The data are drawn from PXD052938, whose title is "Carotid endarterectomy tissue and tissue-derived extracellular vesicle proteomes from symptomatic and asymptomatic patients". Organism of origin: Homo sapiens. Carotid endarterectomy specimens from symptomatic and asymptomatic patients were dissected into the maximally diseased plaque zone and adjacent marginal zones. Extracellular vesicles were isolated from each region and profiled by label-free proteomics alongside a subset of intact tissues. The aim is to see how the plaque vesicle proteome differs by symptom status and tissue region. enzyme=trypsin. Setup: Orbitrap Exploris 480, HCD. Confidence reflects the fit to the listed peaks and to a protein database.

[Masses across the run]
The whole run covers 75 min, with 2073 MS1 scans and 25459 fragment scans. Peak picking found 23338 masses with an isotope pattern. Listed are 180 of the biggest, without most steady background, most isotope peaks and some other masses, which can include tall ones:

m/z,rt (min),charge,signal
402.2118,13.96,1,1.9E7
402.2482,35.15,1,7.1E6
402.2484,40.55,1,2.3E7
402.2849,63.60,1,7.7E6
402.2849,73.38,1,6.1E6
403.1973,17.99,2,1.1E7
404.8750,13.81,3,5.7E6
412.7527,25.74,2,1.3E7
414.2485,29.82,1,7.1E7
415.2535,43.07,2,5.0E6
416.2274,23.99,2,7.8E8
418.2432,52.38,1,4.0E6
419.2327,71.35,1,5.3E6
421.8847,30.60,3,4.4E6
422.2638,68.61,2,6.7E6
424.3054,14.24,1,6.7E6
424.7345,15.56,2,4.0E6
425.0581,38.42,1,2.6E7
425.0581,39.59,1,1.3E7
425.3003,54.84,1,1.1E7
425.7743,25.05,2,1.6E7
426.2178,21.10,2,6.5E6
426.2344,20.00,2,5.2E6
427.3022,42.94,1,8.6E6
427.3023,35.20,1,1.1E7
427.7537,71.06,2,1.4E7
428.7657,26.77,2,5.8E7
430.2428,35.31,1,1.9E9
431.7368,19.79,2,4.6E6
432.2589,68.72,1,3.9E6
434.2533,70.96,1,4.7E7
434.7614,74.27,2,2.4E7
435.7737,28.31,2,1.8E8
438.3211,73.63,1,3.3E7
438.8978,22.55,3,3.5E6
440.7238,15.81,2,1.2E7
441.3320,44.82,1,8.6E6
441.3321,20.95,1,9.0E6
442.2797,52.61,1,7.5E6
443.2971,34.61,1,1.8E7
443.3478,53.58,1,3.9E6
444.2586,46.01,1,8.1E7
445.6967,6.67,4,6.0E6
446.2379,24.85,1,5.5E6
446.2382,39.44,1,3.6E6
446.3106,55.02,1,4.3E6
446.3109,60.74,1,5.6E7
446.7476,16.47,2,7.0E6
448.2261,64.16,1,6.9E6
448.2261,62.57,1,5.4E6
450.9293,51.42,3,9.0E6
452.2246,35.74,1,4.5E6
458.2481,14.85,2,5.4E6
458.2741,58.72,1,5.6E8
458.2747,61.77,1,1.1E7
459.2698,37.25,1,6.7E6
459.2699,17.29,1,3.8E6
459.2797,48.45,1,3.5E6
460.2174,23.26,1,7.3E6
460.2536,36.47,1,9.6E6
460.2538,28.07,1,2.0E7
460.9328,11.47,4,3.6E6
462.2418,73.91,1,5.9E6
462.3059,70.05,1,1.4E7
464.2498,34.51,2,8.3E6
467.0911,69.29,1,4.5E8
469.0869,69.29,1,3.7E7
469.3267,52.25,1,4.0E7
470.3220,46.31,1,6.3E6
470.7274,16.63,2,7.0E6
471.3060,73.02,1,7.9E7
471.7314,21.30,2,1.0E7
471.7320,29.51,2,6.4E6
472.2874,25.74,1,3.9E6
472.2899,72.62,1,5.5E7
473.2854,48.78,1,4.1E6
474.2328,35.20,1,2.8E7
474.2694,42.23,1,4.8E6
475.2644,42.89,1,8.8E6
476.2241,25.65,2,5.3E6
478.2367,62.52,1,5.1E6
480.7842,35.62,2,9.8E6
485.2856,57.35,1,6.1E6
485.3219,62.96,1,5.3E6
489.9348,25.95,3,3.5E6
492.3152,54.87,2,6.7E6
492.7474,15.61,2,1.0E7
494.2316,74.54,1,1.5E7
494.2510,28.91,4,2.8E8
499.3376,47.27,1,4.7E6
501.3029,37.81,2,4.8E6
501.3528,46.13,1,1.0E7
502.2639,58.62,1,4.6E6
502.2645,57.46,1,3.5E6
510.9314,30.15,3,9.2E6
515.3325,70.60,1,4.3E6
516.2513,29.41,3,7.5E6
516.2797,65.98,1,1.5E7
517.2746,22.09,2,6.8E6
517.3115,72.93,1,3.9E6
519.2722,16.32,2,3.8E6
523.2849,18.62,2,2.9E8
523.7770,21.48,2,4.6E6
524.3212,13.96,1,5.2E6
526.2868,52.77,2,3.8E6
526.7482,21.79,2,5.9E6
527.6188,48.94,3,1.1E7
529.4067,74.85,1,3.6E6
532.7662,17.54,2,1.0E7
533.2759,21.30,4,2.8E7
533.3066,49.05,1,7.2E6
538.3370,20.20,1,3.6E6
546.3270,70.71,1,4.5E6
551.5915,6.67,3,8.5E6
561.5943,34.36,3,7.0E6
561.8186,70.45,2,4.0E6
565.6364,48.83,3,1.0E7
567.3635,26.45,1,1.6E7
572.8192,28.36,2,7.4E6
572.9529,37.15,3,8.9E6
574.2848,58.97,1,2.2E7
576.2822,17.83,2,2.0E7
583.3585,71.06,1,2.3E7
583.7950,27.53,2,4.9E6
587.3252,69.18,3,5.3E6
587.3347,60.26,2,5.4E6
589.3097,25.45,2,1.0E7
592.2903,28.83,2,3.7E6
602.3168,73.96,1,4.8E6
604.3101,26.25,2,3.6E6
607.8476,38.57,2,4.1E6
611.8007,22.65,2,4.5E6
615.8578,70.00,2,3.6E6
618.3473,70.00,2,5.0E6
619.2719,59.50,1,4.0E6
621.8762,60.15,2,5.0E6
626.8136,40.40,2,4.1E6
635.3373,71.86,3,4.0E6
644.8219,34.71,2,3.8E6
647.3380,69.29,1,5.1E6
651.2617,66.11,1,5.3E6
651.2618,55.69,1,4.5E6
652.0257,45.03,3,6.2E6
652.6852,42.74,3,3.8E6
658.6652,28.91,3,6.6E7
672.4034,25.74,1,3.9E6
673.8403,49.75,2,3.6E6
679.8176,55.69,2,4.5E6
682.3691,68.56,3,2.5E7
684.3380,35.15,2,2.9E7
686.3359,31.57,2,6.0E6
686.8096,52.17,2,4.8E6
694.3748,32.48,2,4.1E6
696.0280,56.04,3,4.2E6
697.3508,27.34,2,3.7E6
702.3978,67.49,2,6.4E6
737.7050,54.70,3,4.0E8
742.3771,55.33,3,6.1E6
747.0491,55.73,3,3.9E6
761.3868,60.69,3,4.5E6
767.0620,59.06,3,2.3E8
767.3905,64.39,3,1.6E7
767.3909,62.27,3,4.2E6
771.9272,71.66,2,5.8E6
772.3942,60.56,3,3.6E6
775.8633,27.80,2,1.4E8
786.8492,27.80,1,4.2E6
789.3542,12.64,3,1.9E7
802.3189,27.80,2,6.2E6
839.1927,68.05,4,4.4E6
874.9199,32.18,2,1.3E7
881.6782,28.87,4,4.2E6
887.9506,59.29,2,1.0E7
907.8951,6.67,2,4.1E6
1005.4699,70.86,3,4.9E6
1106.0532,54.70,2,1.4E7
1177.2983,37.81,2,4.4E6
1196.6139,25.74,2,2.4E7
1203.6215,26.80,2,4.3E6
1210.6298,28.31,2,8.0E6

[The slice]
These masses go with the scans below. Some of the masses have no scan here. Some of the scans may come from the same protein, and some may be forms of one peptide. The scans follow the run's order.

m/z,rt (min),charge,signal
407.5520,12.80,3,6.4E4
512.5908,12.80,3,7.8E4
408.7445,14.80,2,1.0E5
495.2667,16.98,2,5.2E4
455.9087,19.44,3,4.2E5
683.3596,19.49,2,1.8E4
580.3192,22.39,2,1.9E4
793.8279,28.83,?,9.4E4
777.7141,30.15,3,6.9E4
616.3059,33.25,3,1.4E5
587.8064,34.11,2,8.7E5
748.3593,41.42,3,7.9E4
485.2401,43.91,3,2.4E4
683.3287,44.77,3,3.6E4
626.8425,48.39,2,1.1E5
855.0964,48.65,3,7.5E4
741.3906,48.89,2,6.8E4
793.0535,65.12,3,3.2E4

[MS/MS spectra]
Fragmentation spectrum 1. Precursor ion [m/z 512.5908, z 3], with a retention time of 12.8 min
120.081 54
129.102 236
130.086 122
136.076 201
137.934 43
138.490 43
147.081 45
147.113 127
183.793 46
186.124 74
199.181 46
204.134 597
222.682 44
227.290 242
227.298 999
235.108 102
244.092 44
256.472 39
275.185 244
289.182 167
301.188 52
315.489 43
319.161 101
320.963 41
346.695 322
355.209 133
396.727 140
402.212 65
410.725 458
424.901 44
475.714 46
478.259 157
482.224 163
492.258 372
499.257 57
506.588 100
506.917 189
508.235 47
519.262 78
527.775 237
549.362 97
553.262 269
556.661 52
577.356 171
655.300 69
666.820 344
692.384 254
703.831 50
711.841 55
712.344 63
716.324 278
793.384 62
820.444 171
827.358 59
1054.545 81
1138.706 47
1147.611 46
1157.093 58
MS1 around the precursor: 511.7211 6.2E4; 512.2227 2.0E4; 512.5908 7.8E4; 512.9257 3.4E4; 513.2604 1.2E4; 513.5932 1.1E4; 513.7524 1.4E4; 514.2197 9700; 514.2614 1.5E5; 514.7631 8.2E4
Fragment ions: y1 +K (147.11); y2 +G (204.13); y3 +D (319.16); y4 +Y (482.22); y5 +A (553.26); y6 +Y (716.32); y11²⁺ (655.30); y12²⁺ +L (711.84); b5 (577.36); b5²⁺ (289.18); b6 +D (692.38); b6²⁺ (346.70); b7 +Q (820.44); b7²⁺ (410.73); b8²⁺ +Y (492.26); b9 +A (1054.55); b9²⁺ (527.78); b11²⁺ +YD (666.82); y1-H2O (129.10); y1-NH3 (130.09); y2-H2O (186.12); y7-NH3 (827.36); b7-NH3²⁺ (402.21); b9-NH3²⁺ (519.26); a2 (199.18); a5 (549.36); parent-H2O³⁺ (506.59); parent-NH3³⁺ (506.92); YA internal (235.11); DQ internal (244.09); imm(Y) (136.08); y12²⁺ isotope (712.34)
Peptide: LLRGHDQYAYDGK
Confidence: near certain

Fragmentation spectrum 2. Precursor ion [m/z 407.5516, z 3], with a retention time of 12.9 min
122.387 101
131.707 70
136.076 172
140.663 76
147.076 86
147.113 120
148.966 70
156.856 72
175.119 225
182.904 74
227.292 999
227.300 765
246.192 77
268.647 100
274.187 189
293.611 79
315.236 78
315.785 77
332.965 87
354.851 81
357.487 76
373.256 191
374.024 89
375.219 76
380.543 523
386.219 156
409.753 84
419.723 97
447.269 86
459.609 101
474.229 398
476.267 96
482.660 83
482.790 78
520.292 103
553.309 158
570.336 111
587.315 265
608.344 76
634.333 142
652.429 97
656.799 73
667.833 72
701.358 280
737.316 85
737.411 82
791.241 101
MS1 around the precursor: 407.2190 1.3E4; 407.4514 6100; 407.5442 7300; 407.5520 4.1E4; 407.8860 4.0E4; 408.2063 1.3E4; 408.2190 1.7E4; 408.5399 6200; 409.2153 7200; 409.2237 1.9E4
Fragment ions: y1 +R (175.12); y2 +V (274.19); y3 +V (373.26); y4 +M(ox) (520.29); y5 +N (634.33); b4 (474.23); b5 +L (587.32); b6 +N (701.36); y5-CH4SO (570.34); parent-CH4SO³⁺ (386.22)
Peptide: RESTLNM(ox)VVR
Confidence: near certain

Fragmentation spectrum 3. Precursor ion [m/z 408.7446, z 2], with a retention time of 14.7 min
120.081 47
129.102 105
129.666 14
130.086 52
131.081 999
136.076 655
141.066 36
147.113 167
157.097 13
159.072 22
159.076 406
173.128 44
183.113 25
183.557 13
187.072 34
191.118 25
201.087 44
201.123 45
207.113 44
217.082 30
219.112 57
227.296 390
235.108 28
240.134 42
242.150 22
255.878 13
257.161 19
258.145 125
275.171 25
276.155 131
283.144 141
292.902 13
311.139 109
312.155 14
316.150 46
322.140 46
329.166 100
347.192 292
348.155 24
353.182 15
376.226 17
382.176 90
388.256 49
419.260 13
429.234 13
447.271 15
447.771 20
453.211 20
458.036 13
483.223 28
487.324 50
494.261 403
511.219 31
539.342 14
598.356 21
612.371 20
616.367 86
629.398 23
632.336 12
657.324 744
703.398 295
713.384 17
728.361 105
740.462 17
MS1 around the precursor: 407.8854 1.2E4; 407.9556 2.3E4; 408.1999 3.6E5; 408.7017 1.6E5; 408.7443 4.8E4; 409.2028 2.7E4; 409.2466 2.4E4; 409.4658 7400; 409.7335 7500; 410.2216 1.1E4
Fragment ions: y1 +K (147.11); y2 +Q (275.17); y3 +L (388.26); y4 +V (487.32); y5 +E (616.37); y6 +S (703.40); b2 +IS (201.12); b4 +EV (429.23); y1-H2O (129.10); y1-NH3 (130.09); y2-H2O (257.16); y2-NH3 (258.15); y5-H2O (598.36); b2-H2O (183.11); b3-H2O (312.16); a2 (173.13)
Peptide: ISEVLQK
Confidence: near certain

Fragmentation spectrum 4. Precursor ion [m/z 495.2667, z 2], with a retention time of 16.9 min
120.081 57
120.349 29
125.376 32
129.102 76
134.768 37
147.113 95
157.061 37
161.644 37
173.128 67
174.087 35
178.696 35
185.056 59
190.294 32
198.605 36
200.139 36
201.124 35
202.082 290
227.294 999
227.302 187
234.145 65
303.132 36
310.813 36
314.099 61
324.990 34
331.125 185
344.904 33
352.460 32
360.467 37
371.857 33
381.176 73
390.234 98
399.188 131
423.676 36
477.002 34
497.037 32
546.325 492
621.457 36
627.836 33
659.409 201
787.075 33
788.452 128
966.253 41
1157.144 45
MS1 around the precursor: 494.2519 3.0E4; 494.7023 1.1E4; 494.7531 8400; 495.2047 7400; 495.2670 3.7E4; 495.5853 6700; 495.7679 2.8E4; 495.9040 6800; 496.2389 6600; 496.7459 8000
Fragment ions: y1 +K (147.11); y2 +S (234.15); y4 +GV (390.23); y6 +GV (546.33); y7 +I (659.41); y8 +E (788.45); b2 +SN (202.08); b3 +E (331.13); y1-H2O (129.10); b2-NH3 (185.06); b3-NH3 (314.10); a2 (174.09); a3 (303.13)
Peptide: SNEIGVGVSK
Confidence: near certain

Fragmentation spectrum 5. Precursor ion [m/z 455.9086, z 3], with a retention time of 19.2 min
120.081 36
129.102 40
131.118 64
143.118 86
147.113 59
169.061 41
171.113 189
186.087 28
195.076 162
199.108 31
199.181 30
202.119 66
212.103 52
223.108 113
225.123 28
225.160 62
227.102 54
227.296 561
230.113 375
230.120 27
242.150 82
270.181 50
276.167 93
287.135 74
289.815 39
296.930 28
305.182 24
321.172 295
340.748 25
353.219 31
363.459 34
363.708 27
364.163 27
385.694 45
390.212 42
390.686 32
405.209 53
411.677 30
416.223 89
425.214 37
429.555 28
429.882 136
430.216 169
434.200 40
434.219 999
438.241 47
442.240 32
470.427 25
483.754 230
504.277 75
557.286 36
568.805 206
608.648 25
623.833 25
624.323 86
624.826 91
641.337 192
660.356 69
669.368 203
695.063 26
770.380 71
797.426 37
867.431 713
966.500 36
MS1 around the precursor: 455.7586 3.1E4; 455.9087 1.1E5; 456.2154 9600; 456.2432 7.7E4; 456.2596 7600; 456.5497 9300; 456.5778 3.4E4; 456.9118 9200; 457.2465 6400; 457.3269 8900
Fragment ions: y2 +TR (276.17); y3 +E (405.21); y4 +V (504.28); y5 +H (641.34); y5²⁺ (321.17); y6 +E (770.38); y6²⁺ (385.69); y7 +P (867.43); y7²⁺ (434.22); y8 +V (966.50); y8²⁺ (483.75); y10²⁺ +GL (568.81); b2 +TQ (230.11); b3 +G (287.14); y7-H2O²⁺ (425.21); y11-H2O²⁺ (623.83); y11-NH3²⁺ (624.32); b2-H2O (212.10); a2 (202.12); GL-CO internal (143.12); GL internal (171.11); QG internal (186.09); PE-CO internal (199.11); PE internal (227.10); GLV internal (270.18); PEH internal (364.16); y11-NH3²⁺ isotope (624.83)
Peptide: TQGLVPEHVETR
Confidence: near certain

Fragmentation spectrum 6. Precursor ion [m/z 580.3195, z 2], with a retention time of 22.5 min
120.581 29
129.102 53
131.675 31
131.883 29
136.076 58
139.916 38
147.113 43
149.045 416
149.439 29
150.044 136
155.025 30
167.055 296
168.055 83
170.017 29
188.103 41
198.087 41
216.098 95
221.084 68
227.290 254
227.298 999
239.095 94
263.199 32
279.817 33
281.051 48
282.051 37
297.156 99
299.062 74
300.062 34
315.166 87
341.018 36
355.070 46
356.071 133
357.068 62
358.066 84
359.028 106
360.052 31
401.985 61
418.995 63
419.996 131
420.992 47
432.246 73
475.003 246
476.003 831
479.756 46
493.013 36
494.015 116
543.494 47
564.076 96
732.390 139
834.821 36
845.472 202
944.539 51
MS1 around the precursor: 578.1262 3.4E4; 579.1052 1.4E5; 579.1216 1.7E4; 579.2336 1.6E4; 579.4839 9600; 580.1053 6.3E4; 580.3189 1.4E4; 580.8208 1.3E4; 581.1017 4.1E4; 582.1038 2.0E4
Fragment ions: y1 +K (147.11); y4 +PST (432.25); y7 +SVN (732.39); y8 +I (845.47); y9 +V (944.54); b2 +NT (216.10); b3 +V (315.17); y1-H2O (129.10); b2-H2O (198.09); b3-H2O (297.16); a2 (188.10)
Peptide: NTVISVNPSTK
Confidence: very likely

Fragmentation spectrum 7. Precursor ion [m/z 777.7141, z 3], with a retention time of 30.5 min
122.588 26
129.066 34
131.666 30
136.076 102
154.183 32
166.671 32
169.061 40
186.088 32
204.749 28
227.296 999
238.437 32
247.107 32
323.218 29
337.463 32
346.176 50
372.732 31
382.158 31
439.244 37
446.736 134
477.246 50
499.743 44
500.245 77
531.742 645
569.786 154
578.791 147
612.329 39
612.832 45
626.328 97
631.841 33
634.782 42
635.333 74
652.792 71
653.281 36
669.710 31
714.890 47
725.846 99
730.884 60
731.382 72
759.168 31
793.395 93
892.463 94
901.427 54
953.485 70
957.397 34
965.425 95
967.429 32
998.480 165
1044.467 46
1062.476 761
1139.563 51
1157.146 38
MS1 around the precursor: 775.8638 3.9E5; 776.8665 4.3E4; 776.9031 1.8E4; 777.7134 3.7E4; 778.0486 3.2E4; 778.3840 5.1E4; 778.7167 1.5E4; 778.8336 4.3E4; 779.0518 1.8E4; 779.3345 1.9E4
Fragment ions: y5 (653.28); y8 +PSQ (965.43); y9 +P (1062.48); y9²⁺ (531.74); b2 +GQ (186.09); b4 +PR (439.24); b7 +EPQ (793.40); b8 +V (892.46); b8²⁺ (446.74); b10²⁺ +YT (578.79); b11²⁺ +L (635.33); y8-CH4SO (901.43); y9-CH4SO (998.48); y9-H2O (1044.47); y9-CH4SO²⁺ (499.74); b2-NH3 (169.06); b10-H2O²⁺ (569.79); b11-H2O²⁺ (626.33); imm(Y) (136.08)
Peptide: GQPREPQVYTLPPSQEEM(ox)TK
Confidence: very likely

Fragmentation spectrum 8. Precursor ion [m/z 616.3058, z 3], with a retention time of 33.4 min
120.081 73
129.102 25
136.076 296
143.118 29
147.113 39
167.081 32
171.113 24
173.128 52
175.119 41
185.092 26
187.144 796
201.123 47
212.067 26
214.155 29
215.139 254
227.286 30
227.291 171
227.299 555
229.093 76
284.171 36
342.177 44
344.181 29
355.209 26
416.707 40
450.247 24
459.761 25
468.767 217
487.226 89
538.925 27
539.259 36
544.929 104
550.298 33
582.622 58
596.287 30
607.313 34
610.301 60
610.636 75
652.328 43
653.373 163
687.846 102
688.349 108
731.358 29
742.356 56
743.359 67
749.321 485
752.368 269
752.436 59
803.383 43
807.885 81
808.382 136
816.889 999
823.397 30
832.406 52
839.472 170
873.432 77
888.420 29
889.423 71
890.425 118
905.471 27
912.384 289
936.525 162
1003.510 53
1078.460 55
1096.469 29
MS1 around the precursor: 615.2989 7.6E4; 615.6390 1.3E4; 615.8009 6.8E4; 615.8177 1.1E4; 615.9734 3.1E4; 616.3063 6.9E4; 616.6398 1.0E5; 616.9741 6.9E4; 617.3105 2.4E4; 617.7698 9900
Fragment ions: y1 +R (175.12); y3 +FQ (450.25); y6 +SGH (731.36); y7 +T (832.41); y7²⁺ (416.71); y11²⁺ (652.33); y12²⁺ +A (687.85); y13²⁺ +E (752.37); y14²⁺ +E (816.89); y14³⁺ (544.93); y15²⁺ +L (873.43); y15³⁺ (582.62); b2 +TL (215.14); b3 +E (344.18); y13-H2O²⁺ (743.36); y14-H2O²⁺ (807.89); y14-NH3²⁺ (808.38); a2 (187.14); parent-H2O³⁺ (610.30); parent-NH3³⁺ (610.64); imm(F) (120.08); y12²⁺ isotope (688.35)
Peptide: TLEEAIRSDTSGHFQR
Confidence: near certain

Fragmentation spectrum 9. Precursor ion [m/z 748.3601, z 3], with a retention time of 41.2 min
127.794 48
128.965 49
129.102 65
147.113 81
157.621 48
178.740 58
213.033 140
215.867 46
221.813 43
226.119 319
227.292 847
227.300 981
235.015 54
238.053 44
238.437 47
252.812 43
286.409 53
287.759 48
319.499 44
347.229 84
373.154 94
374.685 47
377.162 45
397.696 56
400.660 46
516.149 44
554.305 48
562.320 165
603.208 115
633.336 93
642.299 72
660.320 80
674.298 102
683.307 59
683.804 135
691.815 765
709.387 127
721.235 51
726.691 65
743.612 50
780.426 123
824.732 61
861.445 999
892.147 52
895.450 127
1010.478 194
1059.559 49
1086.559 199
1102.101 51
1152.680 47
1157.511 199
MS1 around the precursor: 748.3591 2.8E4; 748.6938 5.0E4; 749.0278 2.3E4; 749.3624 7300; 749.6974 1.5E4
Fragment ions: y1 +K (147.11); y3 +TV (347.23); y5 +SQ (562.32); y6 +F (709.39); y7 +A (780.43); y8 +D (895.45); y9 +D (1010.48); y10 +M(ox) (1157.51); y12²⁺ +PQ (691.82); b5 (633.34); b6²⁺ +D (374.69); b7 +I (861.45); b9 +PQ (1086.56); y1-H2O (129.10); y12-NH3²⁺ (683.31); PQ internal (226.12); PQM(ox) internal (373.15); PQM(ox)DD internal (603.21)
Peptide: IYRAEDIPQM(ox)DDAFSQTVK
Confidence: near certain

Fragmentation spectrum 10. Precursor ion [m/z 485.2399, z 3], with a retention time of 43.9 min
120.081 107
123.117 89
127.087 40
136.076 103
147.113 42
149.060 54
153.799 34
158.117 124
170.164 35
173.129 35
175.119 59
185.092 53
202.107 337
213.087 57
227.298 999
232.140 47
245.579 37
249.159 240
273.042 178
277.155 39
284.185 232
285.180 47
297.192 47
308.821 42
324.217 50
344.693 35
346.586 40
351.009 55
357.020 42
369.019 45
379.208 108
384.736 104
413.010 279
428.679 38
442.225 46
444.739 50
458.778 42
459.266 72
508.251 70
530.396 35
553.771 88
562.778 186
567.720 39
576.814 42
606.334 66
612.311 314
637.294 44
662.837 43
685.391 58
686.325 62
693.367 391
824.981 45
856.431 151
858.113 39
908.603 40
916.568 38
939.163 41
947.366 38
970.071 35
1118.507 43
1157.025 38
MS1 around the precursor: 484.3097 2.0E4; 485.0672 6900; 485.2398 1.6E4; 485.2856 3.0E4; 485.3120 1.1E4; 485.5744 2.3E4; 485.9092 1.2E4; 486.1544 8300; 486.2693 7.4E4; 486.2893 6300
Fragment ions: y1 +R (175.12); y2 +G (232.14); y3 +F (379.21); y4 +E (508.25); y5 +E (637.29); y8²⁺ +W(diox)RL (562.78); y9²⁺ +V (612.31); y10²⁺ +T (662.84); y10³⁺ (442.23); y7-H2O²⁺ (444.74); y8-H2O²⁺ (553.77); b2-H2O (213.09); b5-H2O (686.33); imm(F) (120.08)
Peptide: ETVW(diox)RLEEFGR
Confidence: very likely

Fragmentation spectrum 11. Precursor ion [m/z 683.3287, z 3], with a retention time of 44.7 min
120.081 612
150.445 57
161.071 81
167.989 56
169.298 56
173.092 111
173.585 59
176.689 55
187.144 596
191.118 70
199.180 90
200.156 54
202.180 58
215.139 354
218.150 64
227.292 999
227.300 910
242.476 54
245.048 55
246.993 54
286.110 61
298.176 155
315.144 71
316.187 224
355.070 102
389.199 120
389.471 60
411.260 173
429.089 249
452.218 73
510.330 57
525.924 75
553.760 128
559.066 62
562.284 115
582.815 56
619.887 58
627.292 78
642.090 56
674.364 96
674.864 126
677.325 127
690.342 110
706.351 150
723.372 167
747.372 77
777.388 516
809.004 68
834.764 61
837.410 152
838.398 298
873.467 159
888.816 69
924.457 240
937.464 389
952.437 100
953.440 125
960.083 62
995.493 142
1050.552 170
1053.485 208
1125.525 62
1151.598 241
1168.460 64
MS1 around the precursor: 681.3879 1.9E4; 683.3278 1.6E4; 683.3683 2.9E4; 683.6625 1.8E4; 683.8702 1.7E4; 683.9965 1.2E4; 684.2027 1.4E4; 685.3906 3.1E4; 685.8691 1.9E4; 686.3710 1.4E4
Fragment ions: y2 +AK (218.15); y6 (562.28); y7 +Q (690.34); y8 +F (837.41); y9 +D (952.44); y10 +T (1053.49); b6 (706.35); b7 +A (777.39); b7²⁺ (389.20); b8 +F (924.46); b9 +A (995.49); y11-H2O²⁺ (553.76); y12-H2O²⁺ (627.29); parent-H2O³⁺ (677.33); imm(F) (120.08)
Peptide: RLYGSEAFATDFQDSAAAK
Confidence: near certain
Apparently also in the isolation window: TLTIVDTGIGM(ox)TK, 2+, precursor 683.37. Ions: b2 (215.14); b3 (316.19); y4 (452.22); y7 (723.37); y8 (838.40); y9 (937.46); y10 (1050.55); y11 (1151.60)

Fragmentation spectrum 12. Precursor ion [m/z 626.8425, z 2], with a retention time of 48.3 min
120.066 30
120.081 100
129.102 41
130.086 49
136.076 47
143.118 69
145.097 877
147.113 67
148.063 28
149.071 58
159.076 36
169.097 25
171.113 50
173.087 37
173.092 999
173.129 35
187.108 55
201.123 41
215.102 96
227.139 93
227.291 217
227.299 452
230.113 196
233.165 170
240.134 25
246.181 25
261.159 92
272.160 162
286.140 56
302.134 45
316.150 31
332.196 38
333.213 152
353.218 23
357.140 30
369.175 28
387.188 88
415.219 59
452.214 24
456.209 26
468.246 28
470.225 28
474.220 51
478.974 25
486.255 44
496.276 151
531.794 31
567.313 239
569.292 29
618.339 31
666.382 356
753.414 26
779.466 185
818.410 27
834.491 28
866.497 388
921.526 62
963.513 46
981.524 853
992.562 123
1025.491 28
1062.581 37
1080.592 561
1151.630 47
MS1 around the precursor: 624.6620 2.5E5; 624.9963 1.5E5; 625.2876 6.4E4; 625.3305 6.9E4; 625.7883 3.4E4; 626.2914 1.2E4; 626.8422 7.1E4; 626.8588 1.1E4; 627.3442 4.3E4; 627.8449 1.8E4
Fragment ions: y1 +K (147.11); y2 +V (246.18); y3 +S (333.21); y4 +Y (496.28); y5 +A (567.31); y6 +V (666.38); y7 +L (779.47); y8 +S (866.50); y9 +D (981.52); y10 +V (1080.59); y11 +A (1151.63); b2 +TA (173.09); b3 +V (272.16); b4 +D (387.19); b5 +S (474.22); y1-H2O (129.10); y1-NH3 (130.09); y9-H2O (963.51); y10-H2O (1062.58); y10-H2O²⁺ (531.79); b4-H2O (369.18); b5-H2O (456.21); b6-H2O (569.29); a2 (145.10); AV-CO internal (143.12); SV-H2O internal (169.10); AV internal (171.11); SL-CO internal (173.13); SV internal (187.11); SL internal (201.12); VD internal (215.10); AVD internal (286.14); VDS internal (302.13); DSL internal (316.15); VDSL internal (415.22); imm(Y) (136.08)
Peptide: TAVDSLVAYSVK
Confidence: near certain

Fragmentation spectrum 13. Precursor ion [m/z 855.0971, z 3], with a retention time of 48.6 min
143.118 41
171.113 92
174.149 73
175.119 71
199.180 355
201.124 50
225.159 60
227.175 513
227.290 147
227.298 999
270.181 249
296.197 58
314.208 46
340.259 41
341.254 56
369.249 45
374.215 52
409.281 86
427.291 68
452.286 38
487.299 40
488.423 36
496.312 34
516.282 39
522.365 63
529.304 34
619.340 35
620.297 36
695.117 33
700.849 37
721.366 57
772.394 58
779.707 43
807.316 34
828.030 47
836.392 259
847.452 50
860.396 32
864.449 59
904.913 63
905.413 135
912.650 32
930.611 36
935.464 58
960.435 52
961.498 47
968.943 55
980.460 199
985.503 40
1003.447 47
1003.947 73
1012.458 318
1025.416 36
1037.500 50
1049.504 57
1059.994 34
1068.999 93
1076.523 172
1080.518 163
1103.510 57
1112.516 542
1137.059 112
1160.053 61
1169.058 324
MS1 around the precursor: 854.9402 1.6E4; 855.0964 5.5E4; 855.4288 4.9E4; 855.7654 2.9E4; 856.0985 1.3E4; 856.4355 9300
Fragment ions: y1 +R (175.12); y3 +AQ (374.22); y4 +L (487.30); y6 +M(ox)S (721.37); y7 +D (836.39); y8 +V (935.46); y9 +N (1049.50); y16²⁺ (904.91); y17²⁺ +Q (968.94); y18²⁺ +S (1012.46); y19²⁺ +L (1069.00); y20²⁺ +S (1112.52); y21²⁺ +I (1169.06); y21³⁺ (779.71); b2 +LL (227.18); b3 +I (340.26); b4 +S (427.29); b16²⁺ (864.45); y7-CH4SO (772.39); y9-CH4SO (985.50); y17-NH3²⁺ (960.44); y18-CH4SO²⁺ (980.46); y18-H2O²⁺ (1003.45); y18-NH3²⁺ (1003.95); y19-H2O²⁺ (1059.99); y20-CH4SO²⁺ (1080.52); y20-H2O²⁺ (1103.51); y21-CH4SO²⁺ (1137.06); y21-H2O²⁺ (1160.05); b4-H2O (409.28); b5-H2O (522.37); a2 (199.18); IS internal (201.12); LIS-H2O internal (296.20); LIS internal (314.21); y16²⁺ isotope (905.41)
Peptide: LLISLSQGNRDESTNVDM(ox)SLAQR
Confidence: near certain

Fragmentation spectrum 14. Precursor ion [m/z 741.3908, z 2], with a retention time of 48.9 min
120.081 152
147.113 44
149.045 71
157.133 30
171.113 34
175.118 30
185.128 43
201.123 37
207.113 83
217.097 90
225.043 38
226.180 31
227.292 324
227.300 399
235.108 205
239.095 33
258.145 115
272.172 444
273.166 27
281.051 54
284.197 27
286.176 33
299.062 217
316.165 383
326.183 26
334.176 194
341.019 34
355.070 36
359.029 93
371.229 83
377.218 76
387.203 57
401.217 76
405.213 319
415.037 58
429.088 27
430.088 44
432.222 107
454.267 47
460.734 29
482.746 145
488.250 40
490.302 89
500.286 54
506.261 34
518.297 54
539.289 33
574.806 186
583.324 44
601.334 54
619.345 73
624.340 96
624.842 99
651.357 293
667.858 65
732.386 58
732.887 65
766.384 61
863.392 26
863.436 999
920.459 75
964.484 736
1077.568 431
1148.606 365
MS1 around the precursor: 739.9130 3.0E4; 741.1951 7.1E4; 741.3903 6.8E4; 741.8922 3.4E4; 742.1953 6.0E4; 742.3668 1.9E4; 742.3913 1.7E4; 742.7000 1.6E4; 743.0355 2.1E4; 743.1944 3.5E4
Fragment ions: y1 +R (175.12); y2 +P (272.17); y3 +E (401.22); y5 +HL (651.36); y6 +D (766.38); y7 +P (863.44); y7²⁺ (432.22); y8 +T (964.48); y8²⁺ (482.75); y9 +I (1077.57); y9²⁺ (539.29); y10 +A (1148.61); y10²⁺ (574.81); y11²⁺ +V (624.34); y12²⁺ +S (667.86); b2 +FS (235.11); b3 +V (334.18); b4 +A (405.21); b5 +I (518.30); b6 +T (619.35); b2-H2O (217.10); b3-H2O (316.17); b4-H2O (387.20); b5-H2O (500.29); b6-H2O (601.33); a2 (207.11); a4 (377.22); a5 (490.30); parent-H2O²⁺ (732.39); AI-CO internal (157.13); VA internal (171.11); AI internal (185.13); SVA internal (258.15); VAI internal (284.20); AIT internal (286.18); SVAI internal (371.23); imm(F) (120.08); y11²⁺ isotope (624.84); parent-H2O²⁺ isotope (732.89)
Peptide: FSVAITPDHLEPR
Confidence: near certain

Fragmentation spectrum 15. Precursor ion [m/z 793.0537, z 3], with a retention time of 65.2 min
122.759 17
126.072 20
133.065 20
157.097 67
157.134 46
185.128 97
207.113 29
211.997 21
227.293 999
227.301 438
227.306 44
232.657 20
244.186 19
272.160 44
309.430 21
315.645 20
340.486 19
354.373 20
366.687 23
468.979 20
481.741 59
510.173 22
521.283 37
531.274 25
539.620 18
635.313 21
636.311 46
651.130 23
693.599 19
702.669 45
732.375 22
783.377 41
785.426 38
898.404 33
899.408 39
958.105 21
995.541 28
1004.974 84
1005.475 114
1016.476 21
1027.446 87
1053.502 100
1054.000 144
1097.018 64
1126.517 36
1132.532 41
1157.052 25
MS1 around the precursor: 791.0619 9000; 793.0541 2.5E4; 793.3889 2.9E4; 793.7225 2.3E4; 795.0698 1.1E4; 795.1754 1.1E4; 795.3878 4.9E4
Fragment ions: y4 (521.28); y5 +D (636.31); y6 +F (783.38); y7 +D (898.40); y8 +E (1027.45); y9 +V (1126.52); y17²⁺ (1004.97); y18²⁺ +P (1053.50); y18³⁺ (702.67); y19²⁺ +S (1097.02); y20²⁺ +A (1132.53); b2 +IA (185.13); b3 +S (272.16); a2 (157.13); PAETHV internal (635.31); y17²⁺ isotope (1005.48); y18²⁺ isotope (1054.00)
Peptide: IASPPAETHVFTVEDFDAFQR
Confidence: near certain

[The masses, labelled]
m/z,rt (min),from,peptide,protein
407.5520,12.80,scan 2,RESTLNM(ox)VVR,HTRA1
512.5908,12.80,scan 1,LLRGHDQYAYDGK,HLA-B
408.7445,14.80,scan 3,ISEVLQK,CKAP4
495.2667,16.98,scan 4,SNEIGVGVSK,FBN1
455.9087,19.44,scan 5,TQGLVPEHVETR,MYOF (or a close relative)
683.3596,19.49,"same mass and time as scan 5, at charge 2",TQGLVPEHVETR,MYOF (or a close relative)
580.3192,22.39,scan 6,NTVISVNPSTK,VCAM1
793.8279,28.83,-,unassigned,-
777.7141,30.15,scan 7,GQPREPQVYTLPPSQEEM(ox)TK,IGHG4
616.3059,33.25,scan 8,TLEEAIRSDTSGHFQR,ANXA11
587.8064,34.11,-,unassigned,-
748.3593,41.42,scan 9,IYRAEDIPQM(ox)DDAFSQTVK,MYOF
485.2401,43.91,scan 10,ETVW(diox)RLEEFGR,HLA-DRA
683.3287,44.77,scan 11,RLYGSEAFATDFQDSAAAK,SERPINA3
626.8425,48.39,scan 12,TAVDSLVAYSVK,CKAP4
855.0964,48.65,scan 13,LLISLSQGNRDESTNVDM(ox)SLAQR,ANXA11
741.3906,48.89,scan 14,FSVAITPDHLEPR,COL6A1
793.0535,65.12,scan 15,IASPPAETHVFTVEDFDAFQR,COL12A1

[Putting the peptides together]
- Scans 3 and 12: 2 peptides of Cytoskeleton-associated protein 4 (CKAP4, Q07065). These scans cover residues 200-206 and 555-566 of its 602 residues.
- Scans 5 and 9: 2 peptides of Myoferlin (MYOF, Q9NZM1). These scans cover residues 364-382 and 1734-1745 of its 2061 residues. 1 of the peptides could also come from a close relative.
- Scans 8 and 13: 2 peptides of Annexin A11 (ANXA11, P50995). These scans cover residues 321-359 of its 505 residues.